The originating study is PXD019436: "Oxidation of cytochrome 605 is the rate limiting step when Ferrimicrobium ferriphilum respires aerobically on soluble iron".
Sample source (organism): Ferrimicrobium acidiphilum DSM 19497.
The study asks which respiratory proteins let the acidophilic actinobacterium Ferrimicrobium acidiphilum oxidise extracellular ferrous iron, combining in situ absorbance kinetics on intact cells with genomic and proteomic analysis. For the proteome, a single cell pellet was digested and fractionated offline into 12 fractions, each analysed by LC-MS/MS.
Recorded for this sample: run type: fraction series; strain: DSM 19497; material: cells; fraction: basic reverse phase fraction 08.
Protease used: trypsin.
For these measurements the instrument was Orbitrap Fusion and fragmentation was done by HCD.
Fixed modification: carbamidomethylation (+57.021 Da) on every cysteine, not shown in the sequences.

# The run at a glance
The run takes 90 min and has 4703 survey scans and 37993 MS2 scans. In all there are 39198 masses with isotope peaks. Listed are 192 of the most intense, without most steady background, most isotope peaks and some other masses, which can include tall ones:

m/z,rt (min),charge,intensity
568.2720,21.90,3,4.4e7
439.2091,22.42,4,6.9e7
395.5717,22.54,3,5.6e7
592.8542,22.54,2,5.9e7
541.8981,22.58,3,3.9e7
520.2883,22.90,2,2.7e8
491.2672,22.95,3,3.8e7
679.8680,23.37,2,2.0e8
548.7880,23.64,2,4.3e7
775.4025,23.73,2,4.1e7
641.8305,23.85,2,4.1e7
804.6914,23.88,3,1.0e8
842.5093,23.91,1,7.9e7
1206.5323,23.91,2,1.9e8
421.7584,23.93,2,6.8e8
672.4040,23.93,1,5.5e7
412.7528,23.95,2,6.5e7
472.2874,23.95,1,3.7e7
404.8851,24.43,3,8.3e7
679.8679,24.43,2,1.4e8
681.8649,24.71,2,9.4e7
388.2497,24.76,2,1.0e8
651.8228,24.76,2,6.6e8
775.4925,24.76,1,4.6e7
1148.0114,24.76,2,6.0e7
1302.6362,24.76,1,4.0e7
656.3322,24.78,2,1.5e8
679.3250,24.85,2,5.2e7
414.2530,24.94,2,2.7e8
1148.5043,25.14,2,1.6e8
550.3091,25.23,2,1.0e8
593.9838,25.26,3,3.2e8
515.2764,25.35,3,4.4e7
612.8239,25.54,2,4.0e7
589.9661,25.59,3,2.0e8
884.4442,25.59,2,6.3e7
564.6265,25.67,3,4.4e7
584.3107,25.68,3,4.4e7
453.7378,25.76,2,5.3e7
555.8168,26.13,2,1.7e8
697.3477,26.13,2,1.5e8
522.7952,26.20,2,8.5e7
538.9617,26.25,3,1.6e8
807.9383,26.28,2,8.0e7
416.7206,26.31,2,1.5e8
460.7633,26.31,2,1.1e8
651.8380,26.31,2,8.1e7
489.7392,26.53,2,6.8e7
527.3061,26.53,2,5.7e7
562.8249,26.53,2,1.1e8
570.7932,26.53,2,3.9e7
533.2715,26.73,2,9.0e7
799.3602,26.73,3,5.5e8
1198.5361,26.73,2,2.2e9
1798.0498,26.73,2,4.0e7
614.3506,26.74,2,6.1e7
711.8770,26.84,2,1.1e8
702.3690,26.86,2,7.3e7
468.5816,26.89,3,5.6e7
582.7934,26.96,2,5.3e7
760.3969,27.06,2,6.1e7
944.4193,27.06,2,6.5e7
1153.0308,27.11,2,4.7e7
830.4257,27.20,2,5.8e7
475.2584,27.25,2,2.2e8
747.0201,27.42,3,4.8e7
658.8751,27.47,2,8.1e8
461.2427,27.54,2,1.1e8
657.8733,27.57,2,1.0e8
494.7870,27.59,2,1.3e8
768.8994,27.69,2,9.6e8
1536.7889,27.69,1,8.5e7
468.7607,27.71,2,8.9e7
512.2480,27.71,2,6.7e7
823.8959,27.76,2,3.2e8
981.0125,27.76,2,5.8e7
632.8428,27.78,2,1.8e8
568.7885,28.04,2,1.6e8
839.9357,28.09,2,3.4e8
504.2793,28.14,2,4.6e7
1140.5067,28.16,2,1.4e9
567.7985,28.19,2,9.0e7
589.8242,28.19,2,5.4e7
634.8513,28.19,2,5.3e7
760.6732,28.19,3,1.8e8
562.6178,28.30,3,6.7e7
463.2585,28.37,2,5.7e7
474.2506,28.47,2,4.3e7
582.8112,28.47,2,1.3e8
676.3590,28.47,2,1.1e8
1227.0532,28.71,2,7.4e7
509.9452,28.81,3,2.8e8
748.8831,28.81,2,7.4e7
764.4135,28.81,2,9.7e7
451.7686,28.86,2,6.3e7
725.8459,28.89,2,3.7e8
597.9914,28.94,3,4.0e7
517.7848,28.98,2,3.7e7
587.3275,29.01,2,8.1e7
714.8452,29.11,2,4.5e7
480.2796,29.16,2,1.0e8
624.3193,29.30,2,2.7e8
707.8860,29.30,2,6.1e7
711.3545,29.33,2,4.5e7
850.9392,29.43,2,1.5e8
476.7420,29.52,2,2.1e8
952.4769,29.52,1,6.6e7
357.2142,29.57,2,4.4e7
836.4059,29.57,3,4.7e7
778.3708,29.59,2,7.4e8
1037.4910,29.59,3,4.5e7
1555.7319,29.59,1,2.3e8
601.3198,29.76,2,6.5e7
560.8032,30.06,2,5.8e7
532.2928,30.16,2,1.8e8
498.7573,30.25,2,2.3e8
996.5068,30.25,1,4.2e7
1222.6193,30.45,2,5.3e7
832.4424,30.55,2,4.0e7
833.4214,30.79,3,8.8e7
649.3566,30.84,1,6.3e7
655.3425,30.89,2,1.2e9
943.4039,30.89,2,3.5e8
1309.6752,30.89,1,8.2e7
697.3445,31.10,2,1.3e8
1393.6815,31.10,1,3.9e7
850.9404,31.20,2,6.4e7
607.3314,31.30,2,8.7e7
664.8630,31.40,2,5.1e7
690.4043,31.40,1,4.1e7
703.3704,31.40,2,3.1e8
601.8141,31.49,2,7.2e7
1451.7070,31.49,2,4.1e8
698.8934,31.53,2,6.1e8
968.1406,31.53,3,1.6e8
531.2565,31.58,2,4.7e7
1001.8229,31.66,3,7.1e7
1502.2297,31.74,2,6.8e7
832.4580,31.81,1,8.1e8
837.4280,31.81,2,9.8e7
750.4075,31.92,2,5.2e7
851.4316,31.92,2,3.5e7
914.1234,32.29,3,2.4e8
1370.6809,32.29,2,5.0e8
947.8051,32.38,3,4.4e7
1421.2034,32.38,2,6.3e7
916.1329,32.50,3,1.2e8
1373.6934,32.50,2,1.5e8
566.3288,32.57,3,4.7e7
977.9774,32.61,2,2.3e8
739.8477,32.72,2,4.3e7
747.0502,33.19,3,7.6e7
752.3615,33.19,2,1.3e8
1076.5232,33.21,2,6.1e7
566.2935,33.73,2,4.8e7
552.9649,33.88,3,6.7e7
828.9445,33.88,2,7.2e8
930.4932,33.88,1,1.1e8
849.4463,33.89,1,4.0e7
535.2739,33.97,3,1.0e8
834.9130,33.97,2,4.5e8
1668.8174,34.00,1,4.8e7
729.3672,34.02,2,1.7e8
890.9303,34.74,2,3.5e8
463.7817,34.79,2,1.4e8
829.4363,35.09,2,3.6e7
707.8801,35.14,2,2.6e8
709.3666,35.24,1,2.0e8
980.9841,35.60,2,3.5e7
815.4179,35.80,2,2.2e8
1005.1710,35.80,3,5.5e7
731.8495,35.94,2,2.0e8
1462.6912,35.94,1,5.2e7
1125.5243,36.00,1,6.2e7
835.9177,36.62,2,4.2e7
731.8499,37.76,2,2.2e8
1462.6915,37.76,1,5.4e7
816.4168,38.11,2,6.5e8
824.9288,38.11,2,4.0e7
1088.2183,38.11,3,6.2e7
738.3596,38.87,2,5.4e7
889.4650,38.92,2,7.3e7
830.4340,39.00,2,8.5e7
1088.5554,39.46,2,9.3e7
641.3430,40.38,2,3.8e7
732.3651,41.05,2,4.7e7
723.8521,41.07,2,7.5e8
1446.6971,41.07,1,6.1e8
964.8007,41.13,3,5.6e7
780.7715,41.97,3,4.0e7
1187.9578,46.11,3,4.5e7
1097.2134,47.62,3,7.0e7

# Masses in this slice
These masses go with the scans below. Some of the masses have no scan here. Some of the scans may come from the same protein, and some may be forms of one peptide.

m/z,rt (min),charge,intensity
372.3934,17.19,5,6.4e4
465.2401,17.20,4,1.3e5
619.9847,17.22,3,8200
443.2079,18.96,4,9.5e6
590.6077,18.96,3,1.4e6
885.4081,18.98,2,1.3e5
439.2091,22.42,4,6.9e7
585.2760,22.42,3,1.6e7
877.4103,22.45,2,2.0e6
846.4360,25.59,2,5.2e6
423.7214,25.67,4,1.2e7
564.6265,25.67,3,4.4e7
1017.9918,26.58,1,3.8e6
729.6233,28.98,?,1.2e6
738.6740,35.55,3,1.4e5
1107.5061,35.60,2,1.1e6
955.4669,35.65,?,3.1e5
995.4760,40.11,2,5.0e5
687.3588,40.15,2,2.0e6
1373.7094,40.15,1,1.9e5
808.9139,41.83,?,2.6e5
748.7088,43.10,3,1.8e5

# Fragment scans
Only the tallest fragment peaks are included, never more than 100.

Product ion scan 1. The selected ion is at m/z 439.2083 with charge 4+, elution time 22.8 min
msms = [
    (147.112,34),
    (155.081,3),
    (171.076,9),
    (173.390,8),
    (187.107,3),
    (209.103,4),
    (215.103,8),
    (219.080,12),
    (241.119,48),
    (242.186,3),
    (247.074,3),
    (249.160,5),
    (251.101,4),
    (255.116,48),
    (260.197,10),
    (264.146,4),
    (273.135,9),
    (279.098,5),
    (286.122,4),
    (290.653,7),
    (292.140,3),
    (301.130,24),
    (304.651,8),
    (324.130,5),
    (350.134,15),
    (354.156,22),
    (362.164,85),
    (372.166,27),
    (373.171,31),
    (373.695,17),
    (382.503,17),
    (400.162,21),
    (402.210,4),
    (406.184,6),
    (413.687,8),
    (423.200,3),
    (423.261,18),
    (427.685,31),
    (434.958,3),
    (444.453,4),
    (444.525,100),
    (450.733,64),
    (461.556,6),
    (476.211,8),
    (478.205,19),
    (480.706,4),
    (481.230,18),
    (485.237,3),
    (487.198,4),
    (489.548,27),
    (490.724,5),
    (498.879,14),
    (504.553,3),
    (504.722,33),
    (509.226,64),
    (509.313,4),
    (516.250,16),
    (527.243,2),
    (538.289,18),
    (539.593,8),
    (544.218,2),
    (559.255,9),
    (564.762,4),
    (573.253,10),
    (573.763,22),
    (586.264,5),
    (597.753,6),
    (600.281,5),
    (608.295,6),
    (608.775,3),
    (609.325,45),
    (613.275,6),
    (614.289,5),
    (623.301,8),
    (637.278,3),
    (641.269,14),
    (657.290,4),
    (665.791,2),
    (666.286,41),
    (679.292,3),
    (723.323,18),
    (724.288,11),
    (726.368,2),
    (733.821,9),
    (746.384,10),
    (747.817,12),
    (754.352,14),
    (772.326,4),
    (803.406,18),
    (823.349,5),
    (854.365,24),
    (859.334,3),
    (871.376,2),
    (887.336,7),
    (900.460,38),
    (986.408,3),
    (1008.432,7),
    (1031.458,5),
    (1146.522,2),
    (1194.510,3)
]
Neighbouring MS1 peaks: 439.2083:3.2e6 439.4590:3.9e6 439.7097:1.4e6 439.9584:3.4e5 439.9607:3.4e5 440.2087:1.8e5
Matches:
1. HYAHVDMPGHADYIK (99%)
Protein: Elongation factor Tu (tuf, A0A0D8FWX0)
Marked peaks: y(1) at 147.112, y(2) at 260.197, y(3) at 423.261, y(4) at 538.289, y(5) at 609.325, y(6) at 746.384, y(6)²⁺ at 373.695, y(7) at 803.406, y(7)²⁺ at 402.210, y(8) at 900.460, y(8)²⁺ at 450.733, y(9)²⁺ at 516.250, y(10) at 1146.522, y(10)²⁺ at 573.763, y(11)²⁺ at 623.301, y(12)³⁺ at 461.556, y(13)³⁺ at 485.237, y(14)³⁺ at 539.593, b(2) at 301.130, b(3) at 372.166, b(4) at 509.226, b(4)²⁺ at 255.116, b(5) at 608.295, b(5)²⁺ at 304.651, b(6) at 723.323, b(6)²⁺ at 362.164, b(7) at 854.365, b(7)²⁺ at 427.685, b(8)²⁺ at 476.211, b(9) at 1008.432, b(9)²⁺ at 504.722, b(10)²⁺ at 573.253, b(10)³⁺ at 382.503, b(11)²⁺ at 608.775, b(11)³⁺ at 406.184, b(12)²⁺ at 666.286, b(12)³⁺ at 444.525, b(13)²⁺ at 747.817, b(13)³⁺ at 498.879, y(2)-H2O at 242.186, y(10)-H2O²⁺ at 564.762, y(11)-H2O²⁺ at 614.289, b(3)-H2O at 354.156, a(2) at 273.135, a(4) at 481.230, internal PG at 155.081, internal VD-CO at 187.107, internal AH at 209.103, internal VD at 215.103, internal DM-CO at 219.080, internal DM at 247.074, internal DY-CO at 251.101, internal DY at 279.098, internal MPG at 286.122, internal PGH at 292.140, internal HAD at 324.130, internal ADY at 350.134, internal AHVD at 423.200, internal PGHAD at 478.205, internal HADY at 487.198, internal PGHADY at 641.269

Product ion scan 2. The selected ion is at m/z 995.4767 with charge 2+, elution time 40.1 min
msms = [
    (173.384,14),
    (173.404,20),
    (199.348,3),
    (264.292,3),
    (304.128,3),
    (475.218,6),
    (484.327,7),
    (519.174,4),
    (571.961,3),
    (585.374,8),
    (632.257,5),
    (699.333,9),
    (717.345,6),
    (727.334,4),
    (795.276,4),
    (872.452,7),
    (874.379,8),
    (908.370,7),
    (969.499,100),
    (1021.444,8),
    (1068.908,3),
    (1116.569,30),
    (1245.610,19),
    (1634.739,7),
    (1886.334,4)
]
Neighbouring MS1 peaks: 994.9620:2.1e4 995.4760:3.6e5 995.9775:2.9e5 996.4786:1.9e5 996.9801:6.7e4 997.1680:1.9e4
Matches:
1. ELLN[-17.0265]EYEFPGDDTPIVR (35%)
Protein: Elongation factor Tu (tuf, A0A0D8FWX0), if the peptide is right
Marked peaks: y(4) at 484.327, y(5) at 585.374, y(8) at 872.452, y(9) at 969.499, y(10) at 1116.569, y(11) at 1245.610, y(14) at 1634.739, b(7) at 874.379, b(8) at 1021.444, b(6)-H2O at 727.334, internal N[-17.0265]EYE at 519.174

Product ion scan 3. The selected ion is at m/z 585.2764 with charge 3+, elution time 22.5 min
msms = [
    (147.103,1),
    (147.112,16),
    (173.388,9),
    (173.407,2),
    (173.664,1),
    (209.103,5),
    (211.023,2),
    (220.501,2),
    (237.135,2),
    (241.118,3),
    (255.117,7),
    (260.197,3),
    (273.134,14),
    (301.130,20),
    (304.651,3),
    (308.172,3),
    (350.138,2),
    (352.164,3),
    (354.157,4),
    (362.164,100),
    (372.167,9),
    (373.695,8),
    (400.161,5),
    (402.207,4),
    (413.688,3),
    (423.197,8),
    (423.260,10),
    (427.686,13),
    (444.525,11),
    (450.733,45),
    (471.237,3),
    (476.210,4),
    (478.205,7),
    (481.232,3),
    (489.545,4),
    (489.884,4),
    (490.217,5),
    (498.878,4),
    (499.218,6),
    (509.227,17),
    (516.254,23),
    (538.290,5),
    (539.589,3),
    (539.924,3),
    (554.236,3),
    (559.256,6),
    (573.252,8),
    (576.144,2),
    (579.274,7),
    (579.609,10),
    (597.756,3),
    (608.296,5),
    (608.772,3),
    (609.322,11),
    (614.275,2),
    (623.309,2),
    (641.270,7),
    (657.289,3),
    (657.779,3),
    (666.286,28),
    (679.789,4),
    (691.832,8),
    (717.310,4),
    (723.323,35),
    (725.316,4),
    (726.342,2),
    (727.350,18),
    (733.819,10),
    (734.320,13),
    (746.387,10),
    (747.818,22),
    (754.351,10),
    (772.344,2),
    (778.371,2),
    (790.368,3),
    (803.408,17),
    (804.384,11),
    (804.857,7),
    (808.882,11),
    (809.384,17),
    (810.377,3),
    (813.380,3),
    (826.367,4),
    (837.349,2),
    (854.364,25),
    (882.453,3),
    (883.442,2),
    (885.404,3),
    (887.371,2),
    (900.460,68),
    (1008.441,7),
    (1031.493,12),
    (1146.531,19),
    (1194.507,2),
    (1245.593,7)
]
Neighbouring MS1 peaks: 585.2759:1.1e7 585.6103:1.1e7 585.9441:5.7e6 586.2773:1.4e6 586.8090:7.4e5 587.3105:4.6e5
Same neutral mass as scan 1, at another charge and at about the same time. Recurring here: scan 1's y(7), y(7)²⁺, y(8), y(8)²⁺, y(9)²⁺, y(10), y(11)²⁺ and y(14)³⁺.
Matches:
1. HYAHVDMPGHADYIK (99%)
Protein: Elongation factor Tu (tuf, A0A0D8FWX0)
Marked peaks: y(1) at 147.112, y(2) at 260.197, y(3) at 423.260, y(4) at 538.290, y(5) at 609.322, y(6) at 746.387, y(6)²⁺ at 373.695, y(7) at 803.408, y(7)²⁺ at 402.207, y(8) at 900.460, y(8)²⁺ at 450.733, y(9) at 1031.493, y(9)²⁺ at 516.254, y(10) at 1146.531, y(11) at 1245.593, y(11)²⁺ at 623.309, y(12)²⁺ at 691.832, y(13)²⁺ at 727.350, y(14)²⁺ at 808.882, y(14)³⁺ at 539.589, b(2) at 301.130, b(3) at 372.167, b(4) at 509.227, b(4)²⁺ at 255.117, b(5) at 608.296, b(5)²⁺ at 304.651, b(6) at 723.323, b(6)²⁺ at 362.164, b(7) at 854.364, b(7)²⁺ at 427.686, b(8)²⁺ at 476.210, b(9) at 1008.441, b(10)²⁺ at 573.252, b(11)²⁺ at 608.772, b(12)²⁺ at 666.286, b(13)²⁺ at 747.818, y(8)-H2O at 882.453, y(8)-NH3 at 883.442, b(3)-H2O at 354.157, a(2) at 273.134, a(4) at 481.232, a(7) at 826.367, precursor-H2O³⁺ at 579.274, internal AH at 209.103, internal HV at 237.135, internal AHV at 308.172, internal ADY at 350.138, internal HVD at 352.164, internal AHVD at 423.197, internal YAHV at 471.237, internal PGHAD at 478.205, internal PGHADY at 641.270, y(14)³⁺ 13C at 539.924, precursor-H2O³⁺ 13C at 579.609, y(14)²⁺ 13C at 809.384

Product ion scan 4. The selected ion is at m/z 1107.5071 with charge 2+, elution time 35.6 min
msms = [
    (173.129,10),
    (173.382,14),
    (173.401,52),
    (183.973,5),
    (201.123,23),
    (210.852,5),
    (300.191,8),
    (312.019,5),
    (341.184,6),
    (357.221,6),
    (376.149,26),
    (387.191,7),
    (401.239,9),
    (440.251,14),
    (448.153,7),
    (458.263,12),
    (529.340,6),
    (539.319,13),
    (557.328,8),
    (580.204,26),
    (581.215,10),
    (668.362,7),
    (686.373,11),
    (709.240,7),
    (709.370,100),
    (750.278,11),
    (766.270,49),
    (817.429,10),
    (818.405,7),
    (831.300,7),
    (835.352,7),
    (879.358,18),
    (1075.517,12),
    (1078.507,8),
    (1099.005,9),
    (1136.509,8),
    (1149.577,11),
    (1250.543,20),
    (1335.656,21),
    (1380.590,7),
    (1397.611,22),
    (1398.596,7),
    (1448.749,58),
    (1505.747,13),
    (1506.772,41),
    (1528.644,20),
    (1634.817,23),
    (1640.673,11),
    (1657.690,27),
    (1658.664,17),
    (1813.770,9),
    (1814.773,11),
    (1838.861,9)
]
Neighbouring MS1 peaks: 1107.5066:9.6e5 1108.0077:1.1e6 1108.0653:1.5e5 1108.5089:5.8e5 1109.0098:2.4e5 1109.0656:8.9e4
Matches:
1. TVVTGVEMFNKELGEGM[+15.9949]AGDN (99%)
Protein: Elongation factor Tu (tuf, A0A0D8FWX0)
Marked peaks: y(4) at 376.149, y(6) at 580.204, y(7) at 709.240, y(8) at 766.270, y(9) at 879.358, y(11) at 1136.509, y(12) at 1250.543, y(13) at 1397.611, y(14) at 1528.644, y(15) at 1657.690, y(17) at 1813.770, b(2) at 201.123, b(3) at 300.191, b(4) at 401.239, b(5) at 458.263, b(6) at 557.328, b(7) at 686.373, b(8) at 817.429, b(10) at 1078.507, b(12) at 1335.656, b(13) at 1448.749, b(14) at 1505.747, b(15) at 1634.817, b(17) at 1838.861, y(13)-NH3 at 1380.590, y(15)-NH3 at 1640.673, b(5)-H2O at 440.251, b(6)-H2O at 539.319, b(7)-H2O at 668.362, a(2) at 173.129, precursor-CH4SO²⁺ at 1075.517, precursor-NH3²⁺ at 1099.005, internal TGVE at 387.191, y(17) 13C at 1814.773

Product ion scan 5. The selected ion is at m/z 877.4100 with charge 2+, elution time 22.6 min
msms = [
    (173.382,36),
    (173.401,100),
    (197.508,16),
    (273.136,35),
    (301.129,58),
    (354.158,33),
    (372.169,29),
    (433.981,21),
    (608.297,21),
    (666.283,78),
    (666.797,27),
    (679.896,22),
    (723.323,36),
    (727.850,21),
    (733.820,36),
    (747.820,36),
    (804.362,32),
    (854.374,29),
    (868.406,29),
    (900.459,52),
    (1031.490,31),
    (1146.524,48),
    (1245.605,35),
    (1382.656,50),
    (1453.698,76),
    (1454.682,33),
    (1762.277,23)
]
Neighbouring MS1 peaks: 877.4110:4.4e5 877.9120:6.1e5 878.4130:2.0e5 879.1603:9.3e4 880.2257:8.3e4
The same neutral mass as scan 1, at another charge and at about the same time. Recurring here: scan 1's b(3), b(5), b(6), b(7), b(12)²⁺, b(13)²⁺, y(8) and y(10).
Matches:
1. HYAHVDMPGHADYIK (99%)
Protein: Elongation factor Tu (tuf, A0A0D8FWX0)
Marked peaks: y(8) at 900.459, y(9) at 1031.490, y(10) at 1146.524, y(11) at 1245.605, y(12) at 1382.656, y(13) at 1453.698, b(2) at 301.129, b(3) at 372.169, b(5) at 608.297, b(6) at 723.323, b(7) at 854.374, b(12)²⁺ at 666.283, b(13)²⁺ at 747.820, b(14)²⁺ at 804.362, b(3)-H2O at 354.158, a(2) at 273.136, precursor-H2O²⁺ at 868.406

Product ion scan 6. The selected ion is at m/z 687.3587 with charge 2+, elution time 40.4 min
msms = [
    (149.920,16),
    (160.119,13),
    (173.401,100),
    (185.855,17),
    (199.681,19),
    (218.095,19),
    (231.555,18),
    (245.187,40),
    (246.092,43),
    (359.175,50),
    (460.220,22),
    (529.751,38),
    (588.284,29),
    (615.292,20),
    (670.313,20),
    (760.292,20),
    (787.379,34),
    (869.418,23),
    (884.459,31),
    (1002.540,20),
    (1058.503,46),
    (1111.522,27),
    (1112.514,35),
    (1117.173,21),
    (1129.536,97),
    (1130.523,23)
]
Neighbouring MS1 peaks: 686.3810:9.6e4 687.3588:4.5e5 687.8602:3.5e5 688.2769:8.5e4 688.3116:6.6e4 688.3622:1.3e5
Matches:
1. NMITGAAQVDGAIL (99%)
Protein: Elongation factor Tu (tuf, A0A0D8FWX0)
Marked peaks: y(2) at 245.187, b(2) at 246.092, b(3) at 359.175, b(4) at 460.220, b(6) at 588.284, b(8) at 787.379, b(11) at 1058.503, b(12) at 1129.536, b(9)-NH3 at 869.418, b(12)-H2O at 1111.522, b(12)-NH3 at 1112.514, a(2) at 218.095

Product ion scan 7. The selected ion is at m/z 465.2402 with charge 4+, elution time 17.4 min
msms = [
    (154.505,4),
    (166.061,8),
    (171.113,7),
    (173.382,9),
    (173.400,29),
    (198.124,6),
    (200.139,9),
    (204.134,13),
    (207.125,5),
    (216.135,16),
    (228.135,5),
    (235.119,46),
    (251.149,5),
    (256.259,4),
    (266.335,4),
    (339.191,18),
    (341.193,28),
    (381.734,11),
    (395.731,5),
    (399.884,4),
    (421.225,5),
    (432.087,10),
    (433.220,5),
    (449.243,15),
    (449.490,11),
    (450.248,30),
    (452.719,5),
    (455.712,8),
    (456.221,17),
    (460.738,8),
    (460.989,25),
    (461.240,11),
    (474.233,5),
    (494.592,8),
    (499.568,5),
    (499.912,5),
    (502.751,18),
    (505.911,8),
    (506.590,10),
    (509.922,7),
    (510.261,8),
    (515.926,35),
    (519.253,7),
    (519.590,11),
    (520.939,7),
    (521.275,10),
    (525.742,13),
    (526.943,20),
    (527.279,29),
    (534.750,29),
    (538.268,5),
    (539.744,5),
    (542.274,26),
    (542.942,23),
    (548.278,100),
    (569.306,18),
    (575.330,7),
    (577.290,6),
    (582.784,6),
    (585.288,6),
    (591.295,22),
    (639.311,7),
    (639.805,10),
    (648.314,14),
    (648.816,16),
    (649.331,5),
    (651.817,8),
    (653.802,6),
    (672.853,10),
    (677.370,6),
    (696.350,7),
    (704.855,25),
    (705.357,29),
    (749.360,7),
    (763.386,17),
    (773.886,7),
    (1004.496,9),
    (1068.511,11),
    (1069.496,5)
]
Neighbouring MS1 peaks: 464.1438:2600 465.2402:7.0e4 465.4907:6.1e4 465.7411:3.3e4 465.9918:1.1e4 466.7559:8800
Matches:
1. SKPHLNIGTM[+15.9949]GHIDHGK (99%)
Protein: Elongation factor Tu (tuf, A0A0D8FWX0)
Marked peaks: y(2) at 204.134, y(3) at 341.193, y(4) at 456.221, y(5) at 569.306, y(7) at 763.386, y(8)²⁺ at 455.712, y(10)²⁺ at 534.750, y(11)²⁺ at 591.295, y(12)²⁺ at 648.314, y(13)²⁺ at 704.855, y(14)³⁺ at 515.926, b(2) at 216.135, b(4) at 450.248, b(6) at 677.370, b(6)²⁺ at 339.191, b(7)²⁺ at 395.731, b(14)³⁺ at 506.590, y(10)-CH4SO at 1004.496, y(10)-CH4SO²⁺ at 502.751, y(10)-H2O²⁺ at 525.742, y(11)-NH3²⁺ at 582.784, y(12)-H2O²⁺ at 639.311, y(12)-NH3²⁺ at 639.805, y(13)-CH4SO²⁺ at 672.853, b(2)-H2O at 198.124, b(4)-NH3 at 433.220, precursor-CH4SO⁴⁺ at 449.243, precursor-H2O⁴⁺ at 460.738, precursor-NH3⁴⁺ at 460.989, internal IG at 171.113, internal LN-CO at 200.139, internal PH-CO at 207.125, internal LN at 228.135, internal PH at 235.119, internal HL at 251.149, internal PHLNI at 575.330, precursor-CH4SO⁴⁺ 13C at 449.490, precursor-NH3⁴⁺ 13C at 461.240, y(12)²⁺ 13C at 648.816, y(13)²⁺ 13C at 705.357

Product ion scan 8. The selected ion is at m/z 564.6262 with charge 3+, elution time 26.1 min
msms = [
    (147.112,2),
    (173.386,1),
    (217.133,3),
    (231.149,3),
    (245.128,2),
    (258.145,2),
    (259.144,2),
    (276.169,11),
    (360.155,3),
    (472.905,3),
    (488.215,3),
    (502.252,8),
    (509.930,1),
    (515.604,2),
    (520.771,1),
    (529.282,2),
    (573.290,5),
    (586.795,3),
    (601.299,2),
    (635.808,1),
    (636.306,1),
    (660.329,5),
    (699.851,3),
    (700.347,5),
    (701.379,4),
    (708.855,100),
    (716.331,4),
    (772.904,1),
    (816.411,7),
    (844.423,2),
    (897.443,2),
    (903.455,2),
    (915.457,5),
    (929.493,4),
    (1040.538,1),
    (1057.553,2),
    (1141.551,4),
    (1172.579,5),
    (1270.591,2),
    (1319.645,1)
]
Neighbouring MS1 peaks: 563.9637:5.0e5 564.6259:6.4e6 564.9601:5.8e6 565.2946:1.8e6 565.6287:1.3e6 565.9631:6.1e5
Matches:
1. FKPFDQIDKAPEEK (99%)
Protein: Elongation factor Tu (tuf, A0A0D8FWX0)
Marked peaks: y(1) at 147.112, y(4) at 502.252, y(5) at 573.290, y(6) at 701.379, y(7) at 816.411, y(8) at 929.493, y(9) at 1057.553, y(9)²⁺ at 529.282, y(10) at 1172.579, y(10)²⁺ at 586.795, y(11) at 1319.645, y(11)²⁺ at 660.329, y(12)³⁺ at 472.905, y(13)²⁺ at 772.904, y(13)³⁺ at 515.604, b(2) at 276.169, b(12)²⁺ at 708.855, y(2)-H2O at 258.145, y(9)-NH3 at 1040.538, y(9)-NH3²⁺ at 520.771, b(2)-NH3 at 259.144, b(12)-H2O²⁺ at 699.851, b(12)-NH3²⁺ at 700.347, internal PF-CO at 217.133, internal PF at 245.128, internal PFD at 360.155, internal PFDQ at 488.215, internal PFDQI at 601.299

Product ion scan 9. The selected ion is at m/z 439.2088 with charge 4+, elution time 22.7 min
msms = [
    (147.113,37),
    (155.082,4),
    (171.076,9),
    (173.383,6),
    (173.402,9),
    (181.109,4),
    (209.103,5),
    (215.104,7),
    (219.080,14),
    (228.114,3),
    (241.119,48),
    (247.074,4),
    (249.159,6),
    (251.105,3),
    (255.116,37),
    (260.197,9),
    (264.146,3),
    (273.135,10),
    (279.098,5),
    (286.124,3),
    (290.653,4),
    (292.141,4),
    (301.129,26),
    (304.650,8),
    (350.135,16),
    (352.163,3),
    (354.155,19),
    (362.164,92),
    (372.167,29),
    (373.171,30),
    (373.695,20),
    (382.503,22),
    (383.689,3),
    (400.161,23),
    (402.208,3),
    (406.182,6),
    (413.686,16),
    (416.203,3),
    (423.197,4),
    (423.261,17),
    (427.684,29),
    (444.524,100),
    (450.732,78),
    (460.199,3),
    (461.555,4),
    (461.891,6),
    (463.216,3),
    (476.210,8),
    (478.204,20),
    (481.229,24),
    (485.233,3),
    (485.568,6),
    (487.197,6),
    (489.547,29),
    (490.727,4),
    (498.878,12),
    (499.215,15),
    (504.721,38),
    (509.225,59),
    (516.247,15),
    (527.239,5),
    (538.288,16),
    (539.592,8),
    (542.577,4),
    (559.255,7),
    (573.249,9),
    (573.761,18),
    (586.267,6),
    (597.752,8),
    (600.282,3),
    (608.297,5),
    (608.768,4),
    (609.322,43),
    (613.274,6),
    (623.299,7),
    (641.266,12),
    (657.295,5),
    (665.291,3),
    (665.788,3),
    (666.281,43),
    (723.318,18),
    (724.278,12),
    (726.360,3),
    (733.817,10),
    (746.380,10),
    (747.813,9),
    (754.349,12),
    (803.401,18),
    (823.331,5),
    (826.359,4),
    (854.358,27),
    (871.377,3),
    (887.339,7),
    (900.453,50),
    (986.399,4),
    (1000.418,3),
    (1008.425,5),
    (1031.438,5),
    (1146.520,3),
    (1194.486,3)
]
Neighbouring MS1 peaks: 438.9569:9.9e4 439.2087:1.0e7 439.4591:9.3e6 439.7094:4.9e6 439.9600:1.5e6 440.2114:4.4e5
The same neutral mass as scan 5, in a different charge state and at about the same time. Shared peaks include that scan's b(3), b(5), b(6), b(7), b(12)²⁺, b(13)²⁺, y(8) and y(10).
Matches:
1. HYAHVDMPGHADYIK (99%)
Protein: Elongation factor Tu (tuf, A0A0D8FWX0)
Marked peaks: y(1) at 147.113, y(2) at 260.197, y(3) at 423.261, y(4) at 538.288, y(5) at 609.322, y(6) at 746.380, y(6)²⁺ at 373.695, y(7) at 803.401, y(7)²⁺ at 402.208, y(8) at 900.453, y(8)²⁺ at 450.732, y(9)²⁺ at 516.247, y(10) at 1146.520, y(10)²⁺ at 573.761, y(11)²⁺ at 623.299, y(12)³⁺ at 461.555, y(13)³⁺ at 485.233, y(14)³⁺ at 539.592, b(2) at 301.129, b(3) at 372.167, b(4) at 509.225, b(4)²⁺ at 255.116, b(5) at 608.297, b(5)²⁺ at 304.650, b(6) at 723.318, b(6)²⁺ at 362.164, b(7) at 854.358, b(7)²⁺ at 427.684, b(8)²⁺ at 476.210, b(9) at 1008.425, b(9)²⁺ at 504.721, b(10)²⁺ at 573.249, b(10)³⁺ at 382.503, b(11)²⁺ at 608.768, b(11)³⁺ at 406.182, b(12)²⁺ at 666.281, b(12)³⁺ at 444.524, b(13)²⁺ at 747.813, b(13)³⁺ at 498.878, b(3)-H2O at 354.155, a(2) at 273.135, a(4) at 481.229, internal PG at 155.082, internal AH-CO at 181.109, internal AH at 209.103, internal VD at 215.104, internal DM-CO at 219.080, internal DM at 247.074, internal DY-CO at 251.105, internal DY at 279.098, internal PGH at 292.141, internal ADY at 350.135, internal HVD at 352.163, internal AHVD at 423.197, internal ADYI at 463.216, internal PGHAD at 478.204, internal PGHADY at 641.266, y(12)³⁺ 13C at 461.891, b(13)³⁺ 13C at 499.215

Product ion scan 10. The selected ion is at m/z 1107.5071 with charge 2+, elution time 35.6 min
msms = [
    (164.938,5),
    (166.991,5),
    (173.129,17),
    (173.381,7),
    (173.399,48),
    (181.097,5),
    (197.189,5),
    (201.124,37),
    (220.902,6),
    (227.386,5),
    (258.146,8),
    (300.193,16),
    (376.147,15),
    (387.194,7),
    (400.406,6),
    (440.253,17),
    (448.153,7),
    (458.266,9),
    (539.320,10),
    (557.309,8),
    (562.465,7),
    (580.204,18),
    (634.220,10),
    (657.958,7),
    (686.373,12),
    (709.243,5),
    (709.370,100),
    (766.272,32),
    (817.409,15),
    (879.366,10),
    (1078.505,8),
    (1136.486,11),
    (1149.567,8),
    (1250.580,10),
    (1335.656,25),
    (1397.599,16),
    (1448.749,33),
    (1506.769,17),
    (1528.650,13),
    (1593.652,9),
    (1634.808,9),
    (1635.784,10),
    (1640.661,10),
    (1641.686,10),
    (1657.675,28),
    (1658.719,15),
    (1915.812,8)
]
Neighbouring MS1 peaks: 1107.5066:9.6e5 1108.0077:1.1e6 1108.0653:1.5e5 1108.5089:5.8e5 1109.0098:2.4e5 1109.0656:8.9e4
Same precursor as scan 4 and at about the same time. The peaks in common include that scan's y(6), y(7), y(8), y(9), y(11), y(13), y(14) and y(15).
Matches:
1. TVVTGVEMFNKELGEGM[+15.9949]AGDN (99%)
Protein: Elongation factor Tu (tuf, A0A0D8FWX0)
Marked peaks: y(4) at 376.147, y(6) at 580.204, y(7) at 709.243, y(8) at 766.272, y(9) at 879.366, y(11) at 1136.486, y(13) at 1397.599, y(14) at 1528.650, y(15) at 1657.675, b(2) at 201.124, b(3) at 300.193, b(5) at 458.266, b(7) at 686.373, b(8) at 817.409, b(10) at 1078.505, b(12) at 1335.656, b(13) at 1448.749, b(15) at 1634.808, y(15)-NH3 at 1640.661, b(5)-H2O at 440.253, b(6)-H2O at 539.320, a(2) at 173.129, internal KE at 258.146

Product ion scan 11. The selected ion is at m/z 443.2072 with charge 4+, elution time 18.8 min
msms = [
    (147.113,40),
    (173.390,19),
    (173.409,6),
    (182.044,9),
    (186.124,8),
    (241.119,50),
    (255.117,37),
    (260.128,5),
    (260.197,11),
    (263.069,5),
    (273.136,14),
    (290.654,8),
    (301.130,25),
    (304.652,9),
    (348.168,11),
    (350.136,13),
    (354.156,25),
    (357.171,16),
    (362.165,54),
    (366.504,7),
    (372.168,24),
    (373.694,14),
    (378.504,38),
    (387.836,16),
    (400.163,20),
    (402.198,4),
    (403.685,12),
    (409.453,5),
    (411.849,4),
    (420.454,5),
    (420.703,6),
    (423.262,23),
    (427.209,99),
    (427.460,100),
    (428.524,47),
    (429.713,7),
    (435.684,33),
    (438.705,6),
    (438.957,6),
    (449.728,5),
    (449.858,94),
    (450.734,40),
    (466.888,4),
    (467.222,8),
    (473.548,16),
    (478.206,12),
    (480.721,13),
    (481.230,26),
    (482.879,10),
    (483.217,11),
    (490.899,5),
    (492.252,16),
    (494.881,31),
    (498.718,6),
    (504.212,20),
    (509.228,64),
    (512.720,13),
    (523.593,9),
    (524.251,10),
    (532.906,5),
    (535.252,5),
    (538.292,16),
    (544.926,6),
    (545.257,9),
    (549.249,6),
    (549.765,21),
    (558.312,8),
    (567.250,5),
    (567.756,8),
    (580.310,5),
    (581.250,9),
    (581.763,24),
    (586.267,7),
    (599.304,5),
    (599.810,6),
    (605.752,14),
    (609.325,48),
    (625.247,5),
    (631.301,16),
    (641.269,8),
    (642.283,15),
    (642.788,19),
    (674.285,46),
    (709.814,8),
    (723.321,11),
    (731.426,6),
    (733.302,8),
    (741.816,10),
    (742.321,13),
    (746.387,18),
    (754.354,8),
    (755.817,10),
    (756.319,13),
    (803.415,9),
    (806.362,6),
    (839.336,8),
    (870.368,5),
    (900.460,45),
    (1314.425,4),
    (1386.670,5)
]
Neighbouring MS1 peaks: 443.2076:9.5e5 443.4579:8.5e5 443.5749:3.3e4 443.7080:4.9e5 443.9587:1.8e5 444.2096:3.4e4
Compared with scan 3, the neutral mass is about 15.99 Da heavier. The peaks in common include scan 3's y(3), y(4), y(5), y(6), y(6)²⁺, y(7), y(8) and y(8)²⁺. Shifted by that mass, divided by the ion's charge: that scan's b(7) to 870.368, b(7)²⁺ to 435.684, b(10)²⁺ to 581.250, b(12)²⁺ to 674.285, b(13)²⁺ to 755.817.
Matches:
1. HYAHVDM[+15.9949]PGHADYIK (99%)
Protein: Elongation factor Tu (tuf, A0A0D8FWX0)
Marked peaks: y(1) at 147.113, y(2) at 260.197, y(3) at 423.262, y(4) at 538.292, y(5) at 609.325, y(6) at 746.387, y(6)²⁺ at 373.694, y(7) at 803.415, y(8) at 900.460, y(8)²⁺ at 450.734, y(9)²⁺ at 524.251, y(10)²⁺ at 581.763, y(11)²⁺ at 631.301, y(12)³⁺ at 466.888, y(14)³⁺ at 544.926, b(2) at 301.130, b(3) at 372.168, b(4) at 509.228, b(4)²⁺ at 255.117, b(5)²⁺ at 304.652, b(6) at 723.321, b(6)²⁺ at 362.165, b(7) at 870.368, b(7)²⁺ at 435.684, b(9)²⁺ at 512.720, b(10)²⁺ at 581.250, b(10)³⁺ at 387.836, b(12)²⁺ at 674.285, b(12)³⁺ at 449.858, b(13)²⁺ at 755.817, b(13)³⁺ at 504.212, y(9)-CH4SO²⁺ at 492.252, y(10)-CH4SO²⁺ at 549.765, y(11)-CH4SO²⁺ at 599.304, b(3)-H2O at 354.156, b(7)-CH4SO at 806.362, a(2) at 273.136, a(4) at 481.230, precursor-CH4SO⁴⁺ at 427.209, precursor-H2O⁴⁺ at 438.705, precursor-NH3⁴⁺ at 438.957, internal DM[+15.9949] at 263.069, internal ADY at 350.136, internal PGHAD at 478.206, internal PGHADY at 641.269, precursor-CH4SO⁴⁺ 13C at 427.460, y(14)³⁺ 13C at 545.257, y(11)-CH4SO²⁺ 13C at 599.810, b(13)²⁺ 13C at 756.319

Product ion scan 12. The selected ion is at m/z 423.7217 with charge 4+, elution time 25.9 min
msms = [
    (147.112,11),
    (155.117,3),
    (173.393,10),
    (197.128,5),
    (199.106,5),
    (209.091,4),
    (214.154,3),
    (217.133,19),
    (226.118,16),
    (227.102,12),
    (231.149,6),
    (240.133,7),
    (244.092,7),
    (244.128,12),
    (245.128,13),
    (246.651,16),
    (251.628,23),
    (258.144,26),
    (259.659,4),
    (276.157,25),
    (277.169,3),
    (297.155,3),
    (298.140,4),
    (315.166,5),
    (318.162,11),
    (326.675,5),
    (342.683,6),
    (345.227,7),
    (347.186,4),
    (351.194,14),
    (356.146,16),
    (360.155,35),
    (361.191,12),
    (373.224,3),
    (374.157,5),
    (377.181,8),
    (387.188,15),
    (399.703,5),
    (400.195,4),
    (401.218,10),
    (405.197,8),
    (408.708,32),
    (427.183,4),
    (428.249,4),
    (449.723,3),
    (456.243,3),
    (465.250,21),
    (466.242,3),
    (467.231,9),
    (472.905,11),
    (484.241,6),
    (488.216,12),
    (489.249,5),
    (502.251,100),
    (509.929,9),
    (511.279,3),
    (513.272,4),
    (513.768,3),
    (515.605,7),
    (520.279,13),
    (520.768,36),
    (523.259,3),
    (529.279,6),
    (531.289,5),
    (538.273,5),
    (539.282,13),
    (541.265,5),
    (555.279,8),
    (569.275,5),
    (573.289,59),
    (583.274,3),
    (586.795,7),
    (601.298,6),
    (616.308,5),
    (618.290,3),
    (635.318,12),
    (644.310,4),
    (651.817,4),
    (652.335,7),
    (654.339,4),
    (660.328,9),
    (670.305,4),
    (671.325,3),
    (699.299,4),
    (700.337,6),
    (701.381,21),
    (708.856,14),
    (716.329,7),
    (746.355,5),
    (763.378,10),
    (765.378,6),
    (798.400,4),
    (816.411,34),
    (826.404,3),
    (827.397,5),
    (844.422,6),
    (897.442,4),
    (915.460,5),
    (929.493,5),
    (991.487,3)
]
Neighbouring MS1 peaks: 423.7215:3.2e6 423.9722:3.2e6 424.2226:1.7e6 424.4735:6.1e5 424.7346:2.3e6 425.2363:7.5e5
The same neutral mass as scan 8, in a different charge state and at about the same time. Shared peaks include that scan's y(5), y(6), y(7), y(8), y(9)²⁺, y(10)²⁺, y(11)²⁺ and y(13)³⁺.
Matches:
1. FKPFDQIDKAPEEK (99%)
Protein: Elongation factor Tu (tuf, A0A0D8FWX0)
Marked peaks: y(1) at 147.112, y(2) at 276.157, y(3) at 405.197, y(4) at 502.251, y(4)²⁺ at 251.628, y(5) at 573.289, y(6) at 701.381, y(6)²⁺ at 351.194, y(7) at 816.411, y(7)²⁺ at 408.708, y(8) at 929.493, y(8)²⁺ at 465.250, y(9)²⁺ at 529.279, y(10)²⁺ at 586.795, y(11)²⁺ at 660.328, y(13)³⁺ at 515.605, b(3) at 373.224, b(5) at 635.318, b(5)²⁺ at 318.162, b(6) at 763.378, b(8) at 991.487, b(12)²⁺ at 708.856, b(12)³⁺ at 472.905, y(2)-H2O at 258.144, y(3)-H2O at 387.188, y(4)-H2O at 484.241, y(5)-H2O at 555.279, y(6)-NH3²⁺ at 342.683, y(7)-H2O at 798.400, y(7)-H2O²⁺ at 399.703, y(7)-NH3²⁺ at 400.195, y(8)-H2O²⁺ at 456.243, y(9)-H2O²⁺ at 520.279, y(9)-NH3²⁺ at 520.768, y(11)-NH3²⁺ at 651.817, b(5)-NH3 at 618.290, b(6)-NH3 at 746.355, a(3) at 345.227, internal PE-CO at 199.106, internal PE-H2O at 209.091, internal PF-CO at 217.133, internal PE at 227.102, internal DQ at 244.092, internal DK at 244.128, internal PF at 245.128, internal APE at 298.140, internal DKA at 315.166, internal PEE at 356.146, internal PFD at 360.155, internal APEE at 427.183, internal IDKA at 428.249, internal PFDQ at 488.216, internal PFDQI at 601.298, internal PFDQID at 716.329

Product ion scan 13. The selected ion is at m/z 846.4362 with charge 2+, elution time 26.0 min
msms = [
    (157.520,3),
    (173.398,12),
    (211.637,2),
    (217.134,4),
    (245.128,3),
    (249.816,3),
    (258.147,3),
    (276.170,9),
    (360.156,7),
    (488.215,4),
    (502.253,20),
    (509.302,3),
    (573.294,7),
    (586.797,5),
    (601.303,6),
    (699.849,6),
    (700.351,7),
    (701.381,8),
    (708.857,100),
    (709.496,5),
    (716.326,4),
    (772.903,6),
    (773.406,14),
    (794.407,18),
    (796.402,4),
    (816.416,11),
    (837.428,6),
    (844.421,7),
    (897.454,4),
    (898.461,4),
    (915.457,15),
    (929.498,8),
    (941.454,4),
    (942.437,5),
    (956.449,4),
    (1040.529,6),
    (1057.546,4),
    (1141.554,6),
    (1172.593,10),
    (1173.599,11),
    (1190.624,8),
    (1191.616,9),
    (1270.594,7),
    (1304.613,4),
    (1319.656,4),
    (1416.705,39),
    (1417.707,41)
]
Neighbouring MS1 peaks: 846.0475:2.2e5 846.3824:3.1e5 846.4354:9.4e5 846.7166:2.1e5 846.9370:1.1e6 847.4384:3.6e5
The same neutral mass as scan 12, in a different charge state and at about the same time. Recurring here: scan 12's b(12)²⁺, y(4), y(5), y(6), y(7), y(8) and y(10)²⁺.
Matches:
1. FKPFDQIDKAPEEK (99%)
Protein: Elongation factor Tu (tuf, A0A0D8FWX0)
Marked peaks: y(4) at 502.253, y(5) at 573.294, y(6) at 701.381, y(7) at 816.416, y(8) at 929.498, y(9) at 1057.546, y(10) at 1172.593, y(10)²⁺ at 586.797, y(11) at 1319.656, y(13)²⁺ at 772.903, b(2) at 276.170, b(10) at 1190.624, b(12) at 1416.705, b(12)²⁺ at 708.857, y(2)-H2O at 258.147, y(9)-NH3 at 1040.529, b(10)-NH3 at 1173.599, b(12)-H2O²⁺ at 699.849, b(12)-NH3²⁺ at 700.351, precursor-H2O²⁺ at 837.428, internal PF-CO at 217.134, internal PF at 245.128, internal PFD at 360.156, internal PFDQ at 488.215, internal PFDQI at 601.303, internal PFDQID at 716.326, b(12) 13C at 1417.707

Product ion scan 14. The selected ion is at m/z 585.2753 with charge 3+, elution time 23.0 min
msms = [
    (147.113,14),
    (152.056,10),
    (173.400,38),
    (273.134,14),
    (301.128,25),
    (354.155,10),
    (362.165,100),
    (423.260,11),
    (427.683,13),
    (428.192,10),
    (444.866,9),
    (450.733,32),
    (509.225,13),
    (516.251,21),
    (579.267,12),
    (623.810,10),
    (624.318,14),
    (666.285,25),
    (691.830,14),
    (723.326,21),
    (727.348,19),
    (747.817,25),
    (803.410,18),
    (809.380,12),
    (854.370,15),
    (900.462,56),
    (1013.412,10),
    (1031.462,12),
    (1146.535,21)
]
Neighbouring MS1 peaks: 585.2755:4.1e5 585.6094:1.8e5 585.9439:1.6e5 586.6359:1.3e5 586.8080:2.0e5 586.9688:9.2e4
The same neutral mass as scan 1, at another charge and at about the same time. Recurring here: scan 1's b(13)²⁺, y(1), y(3), y(7), y(8), y(8)²⁺, y(9)²⁺ and y(10).
Matches:
1. HYAHVDMPGHADYIK (99%)
Protein: Elongation factor Tu (tuf, A0A0D8FWX0)
Marked peaks: y(1) at 147.113, y(3) at 423.260, y(7) at 803.410, y(8) at 900.462, y(8)²⁺ at 450.733, y(9)²⁺ at 516.251, y(10) at 1146.535, y(12)²⁺ at 691.830, y(13)²⁺ at 727.348, b(2) at 301.128, b(4) at 509.225, b(6) at 723.326, b(6)²⁺ at 362.165, b(7) at 854.370, b(7)²⁺ at 427.683, b(12)²⁺ at 666.285, b(13)²⁺ at 747.817, b(3)-H2O at 354.155, a(2) at 273.134, precursor-H2O³⁺ at 579.267

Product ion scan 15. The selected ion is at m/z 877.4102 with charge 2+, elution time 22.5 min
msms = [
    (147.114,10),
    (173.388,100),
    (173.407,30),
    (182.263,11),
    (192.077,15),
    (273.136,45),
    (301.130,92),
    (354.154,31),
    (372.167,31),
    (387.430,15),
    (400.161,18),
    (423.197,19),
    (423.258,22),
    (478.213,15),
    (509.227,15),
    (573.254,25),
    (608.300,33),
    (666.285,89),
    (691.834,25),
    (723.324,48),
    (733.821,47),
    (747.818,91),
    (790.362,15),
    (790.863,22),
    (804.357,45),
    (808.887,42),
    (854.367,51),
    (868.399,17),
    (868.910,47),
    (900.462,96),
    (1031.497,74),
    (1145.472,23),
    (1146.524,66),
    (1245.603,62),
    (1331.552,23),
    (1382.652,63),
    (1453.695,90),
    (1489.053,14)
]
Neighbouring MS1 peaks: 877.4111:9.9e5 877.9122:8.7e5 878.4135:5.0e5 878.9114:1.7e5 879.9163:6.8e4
Same neutral mass as scan 9, in a different charge state and at about the same time. Recurring here: that scan's b(7), b(10)²⁺, b(12)²⁺, b(13)²⁺, y(1), y(3), y(8) and y(10).
Matches:
1. HYAHVDMPGHADYIK (99%)
Protein: Elongation factor Tu (tuf, A0A0D8FWX0)
Marked peaks: y(1) at 147.114, y(3) at 423.258, y(8) at 900.462, y(9) at 1031.497, y(10) at 1146.524, y(11) at 1245.603, y(12) at 1382.652, y(12)²⁺ at 691.834, y(13) at 1453.695, y(14)²⁺ at 808.887, b(2) at 301.130, b(3) at 372.167, b(4) at 509.227, b(5) at 608.300, b(6) at 723.324, b(7) at 854.367, b(10)²⁺ at 573.254, b(12) at 1331.552, b(12)²⁺ at 666.285, b(13)²⁺ at 747.818, b(14)²⁺ at 804.357, b(3)-H2O at 354.154, a(2) at 273.136, precursor-H2O²⁺ at 868.399, precursor-NH3²⁺ at 868.910, internal AHVD at 423.197

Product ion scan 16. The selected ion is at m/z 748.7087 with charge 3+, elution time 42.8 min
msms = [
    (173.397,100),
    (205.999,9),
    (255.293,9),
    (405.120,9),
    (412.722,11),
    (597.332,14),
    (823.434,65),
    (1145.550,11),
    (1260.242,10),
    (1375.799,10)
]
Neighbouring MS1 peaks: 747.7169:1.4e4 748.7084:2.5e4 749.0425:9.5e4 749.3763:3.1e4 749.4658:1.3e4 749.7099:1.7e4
Matches:
1. IIELM[+15.9949]DAVDEYIPEPDRPL (60%)
Protein: Elongation factor Tu (tuf, A0A0D8FWX0), if the peptide is right
Marked peaks: y(5) at 597.332, y(7) at 823.434, b(10) at 1145.550

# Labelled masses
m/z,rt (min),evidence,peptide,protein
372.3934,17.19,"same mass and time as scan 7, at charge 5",SKPHLNIGTM[+15.9949]GHIDHGK,tuf
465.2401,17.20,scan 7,SKPHLNIGTM[+15.9949]GHIDHGK,tuf
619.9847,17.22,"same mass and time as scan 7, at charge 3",SKPHLNIGTM[+15.9949]GHIDHGK,tuf
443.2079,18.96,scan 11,HYAHVDM[+15.9949]PGHADYIK,tuf
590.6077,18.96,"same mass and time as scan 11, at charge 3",HYAHVDM[+15.9949]PGHADYIK,tuf
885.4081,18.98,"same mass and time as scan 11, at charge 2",HYAHVDM[+15.9949]PGHADYIK,tuf
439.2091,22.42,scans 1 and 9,HYAHVDMPGHADYIK,tuf
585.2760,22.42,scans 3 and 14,HYAHVDMPGHADYIK,tuf
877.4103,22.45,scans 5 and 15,HYAHVDMPGHADYIK,tuf
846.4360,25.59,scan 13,FKPFDQIDKAPEEK,tuf
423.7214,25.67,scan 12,FKPFDQIDKAPEEK,tuf
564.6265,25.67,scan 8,FKPFDQIDKAPEEK,tuf
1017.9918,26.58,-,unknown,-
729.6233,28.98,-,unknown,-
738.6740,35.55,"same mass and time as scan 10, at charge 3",TVVTGVEMFNKELGEGM[+15.9949]AGDN,tuf
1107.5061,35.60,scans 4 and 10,TVVTGVEMFNKELGEGM[+15.9949]AGDN,tuf
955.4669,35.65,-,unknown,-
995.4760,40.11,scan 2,ELLN[-17.0265]EYEFPGDDTPIVR (only a guess),"tuf, if the peptide is right"
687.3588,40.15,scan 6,NMITGAAQVDGAIL,tuf
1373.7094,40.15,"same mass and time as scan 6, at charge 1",NMITGAAQVDGAIL,tuf
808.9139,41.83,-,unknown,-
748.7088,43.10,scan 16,IIELM[+15.9949]DAVDEYIPEPDRPL (uncertain),"tuf, if the peptide is right"

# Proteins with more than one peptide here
- Scans 1, 3, 4, 5, 6, 7, 8, 9, 10, 11, 12, 13, 14 and 15: 5 peptides of Elongation factor Tu (tuf, A0A0D8FWX0). These scans cover residues 9-25, 45-58, 77-105 and 255-275 of its 395 residues. Scans 2 and 16 may belong here too.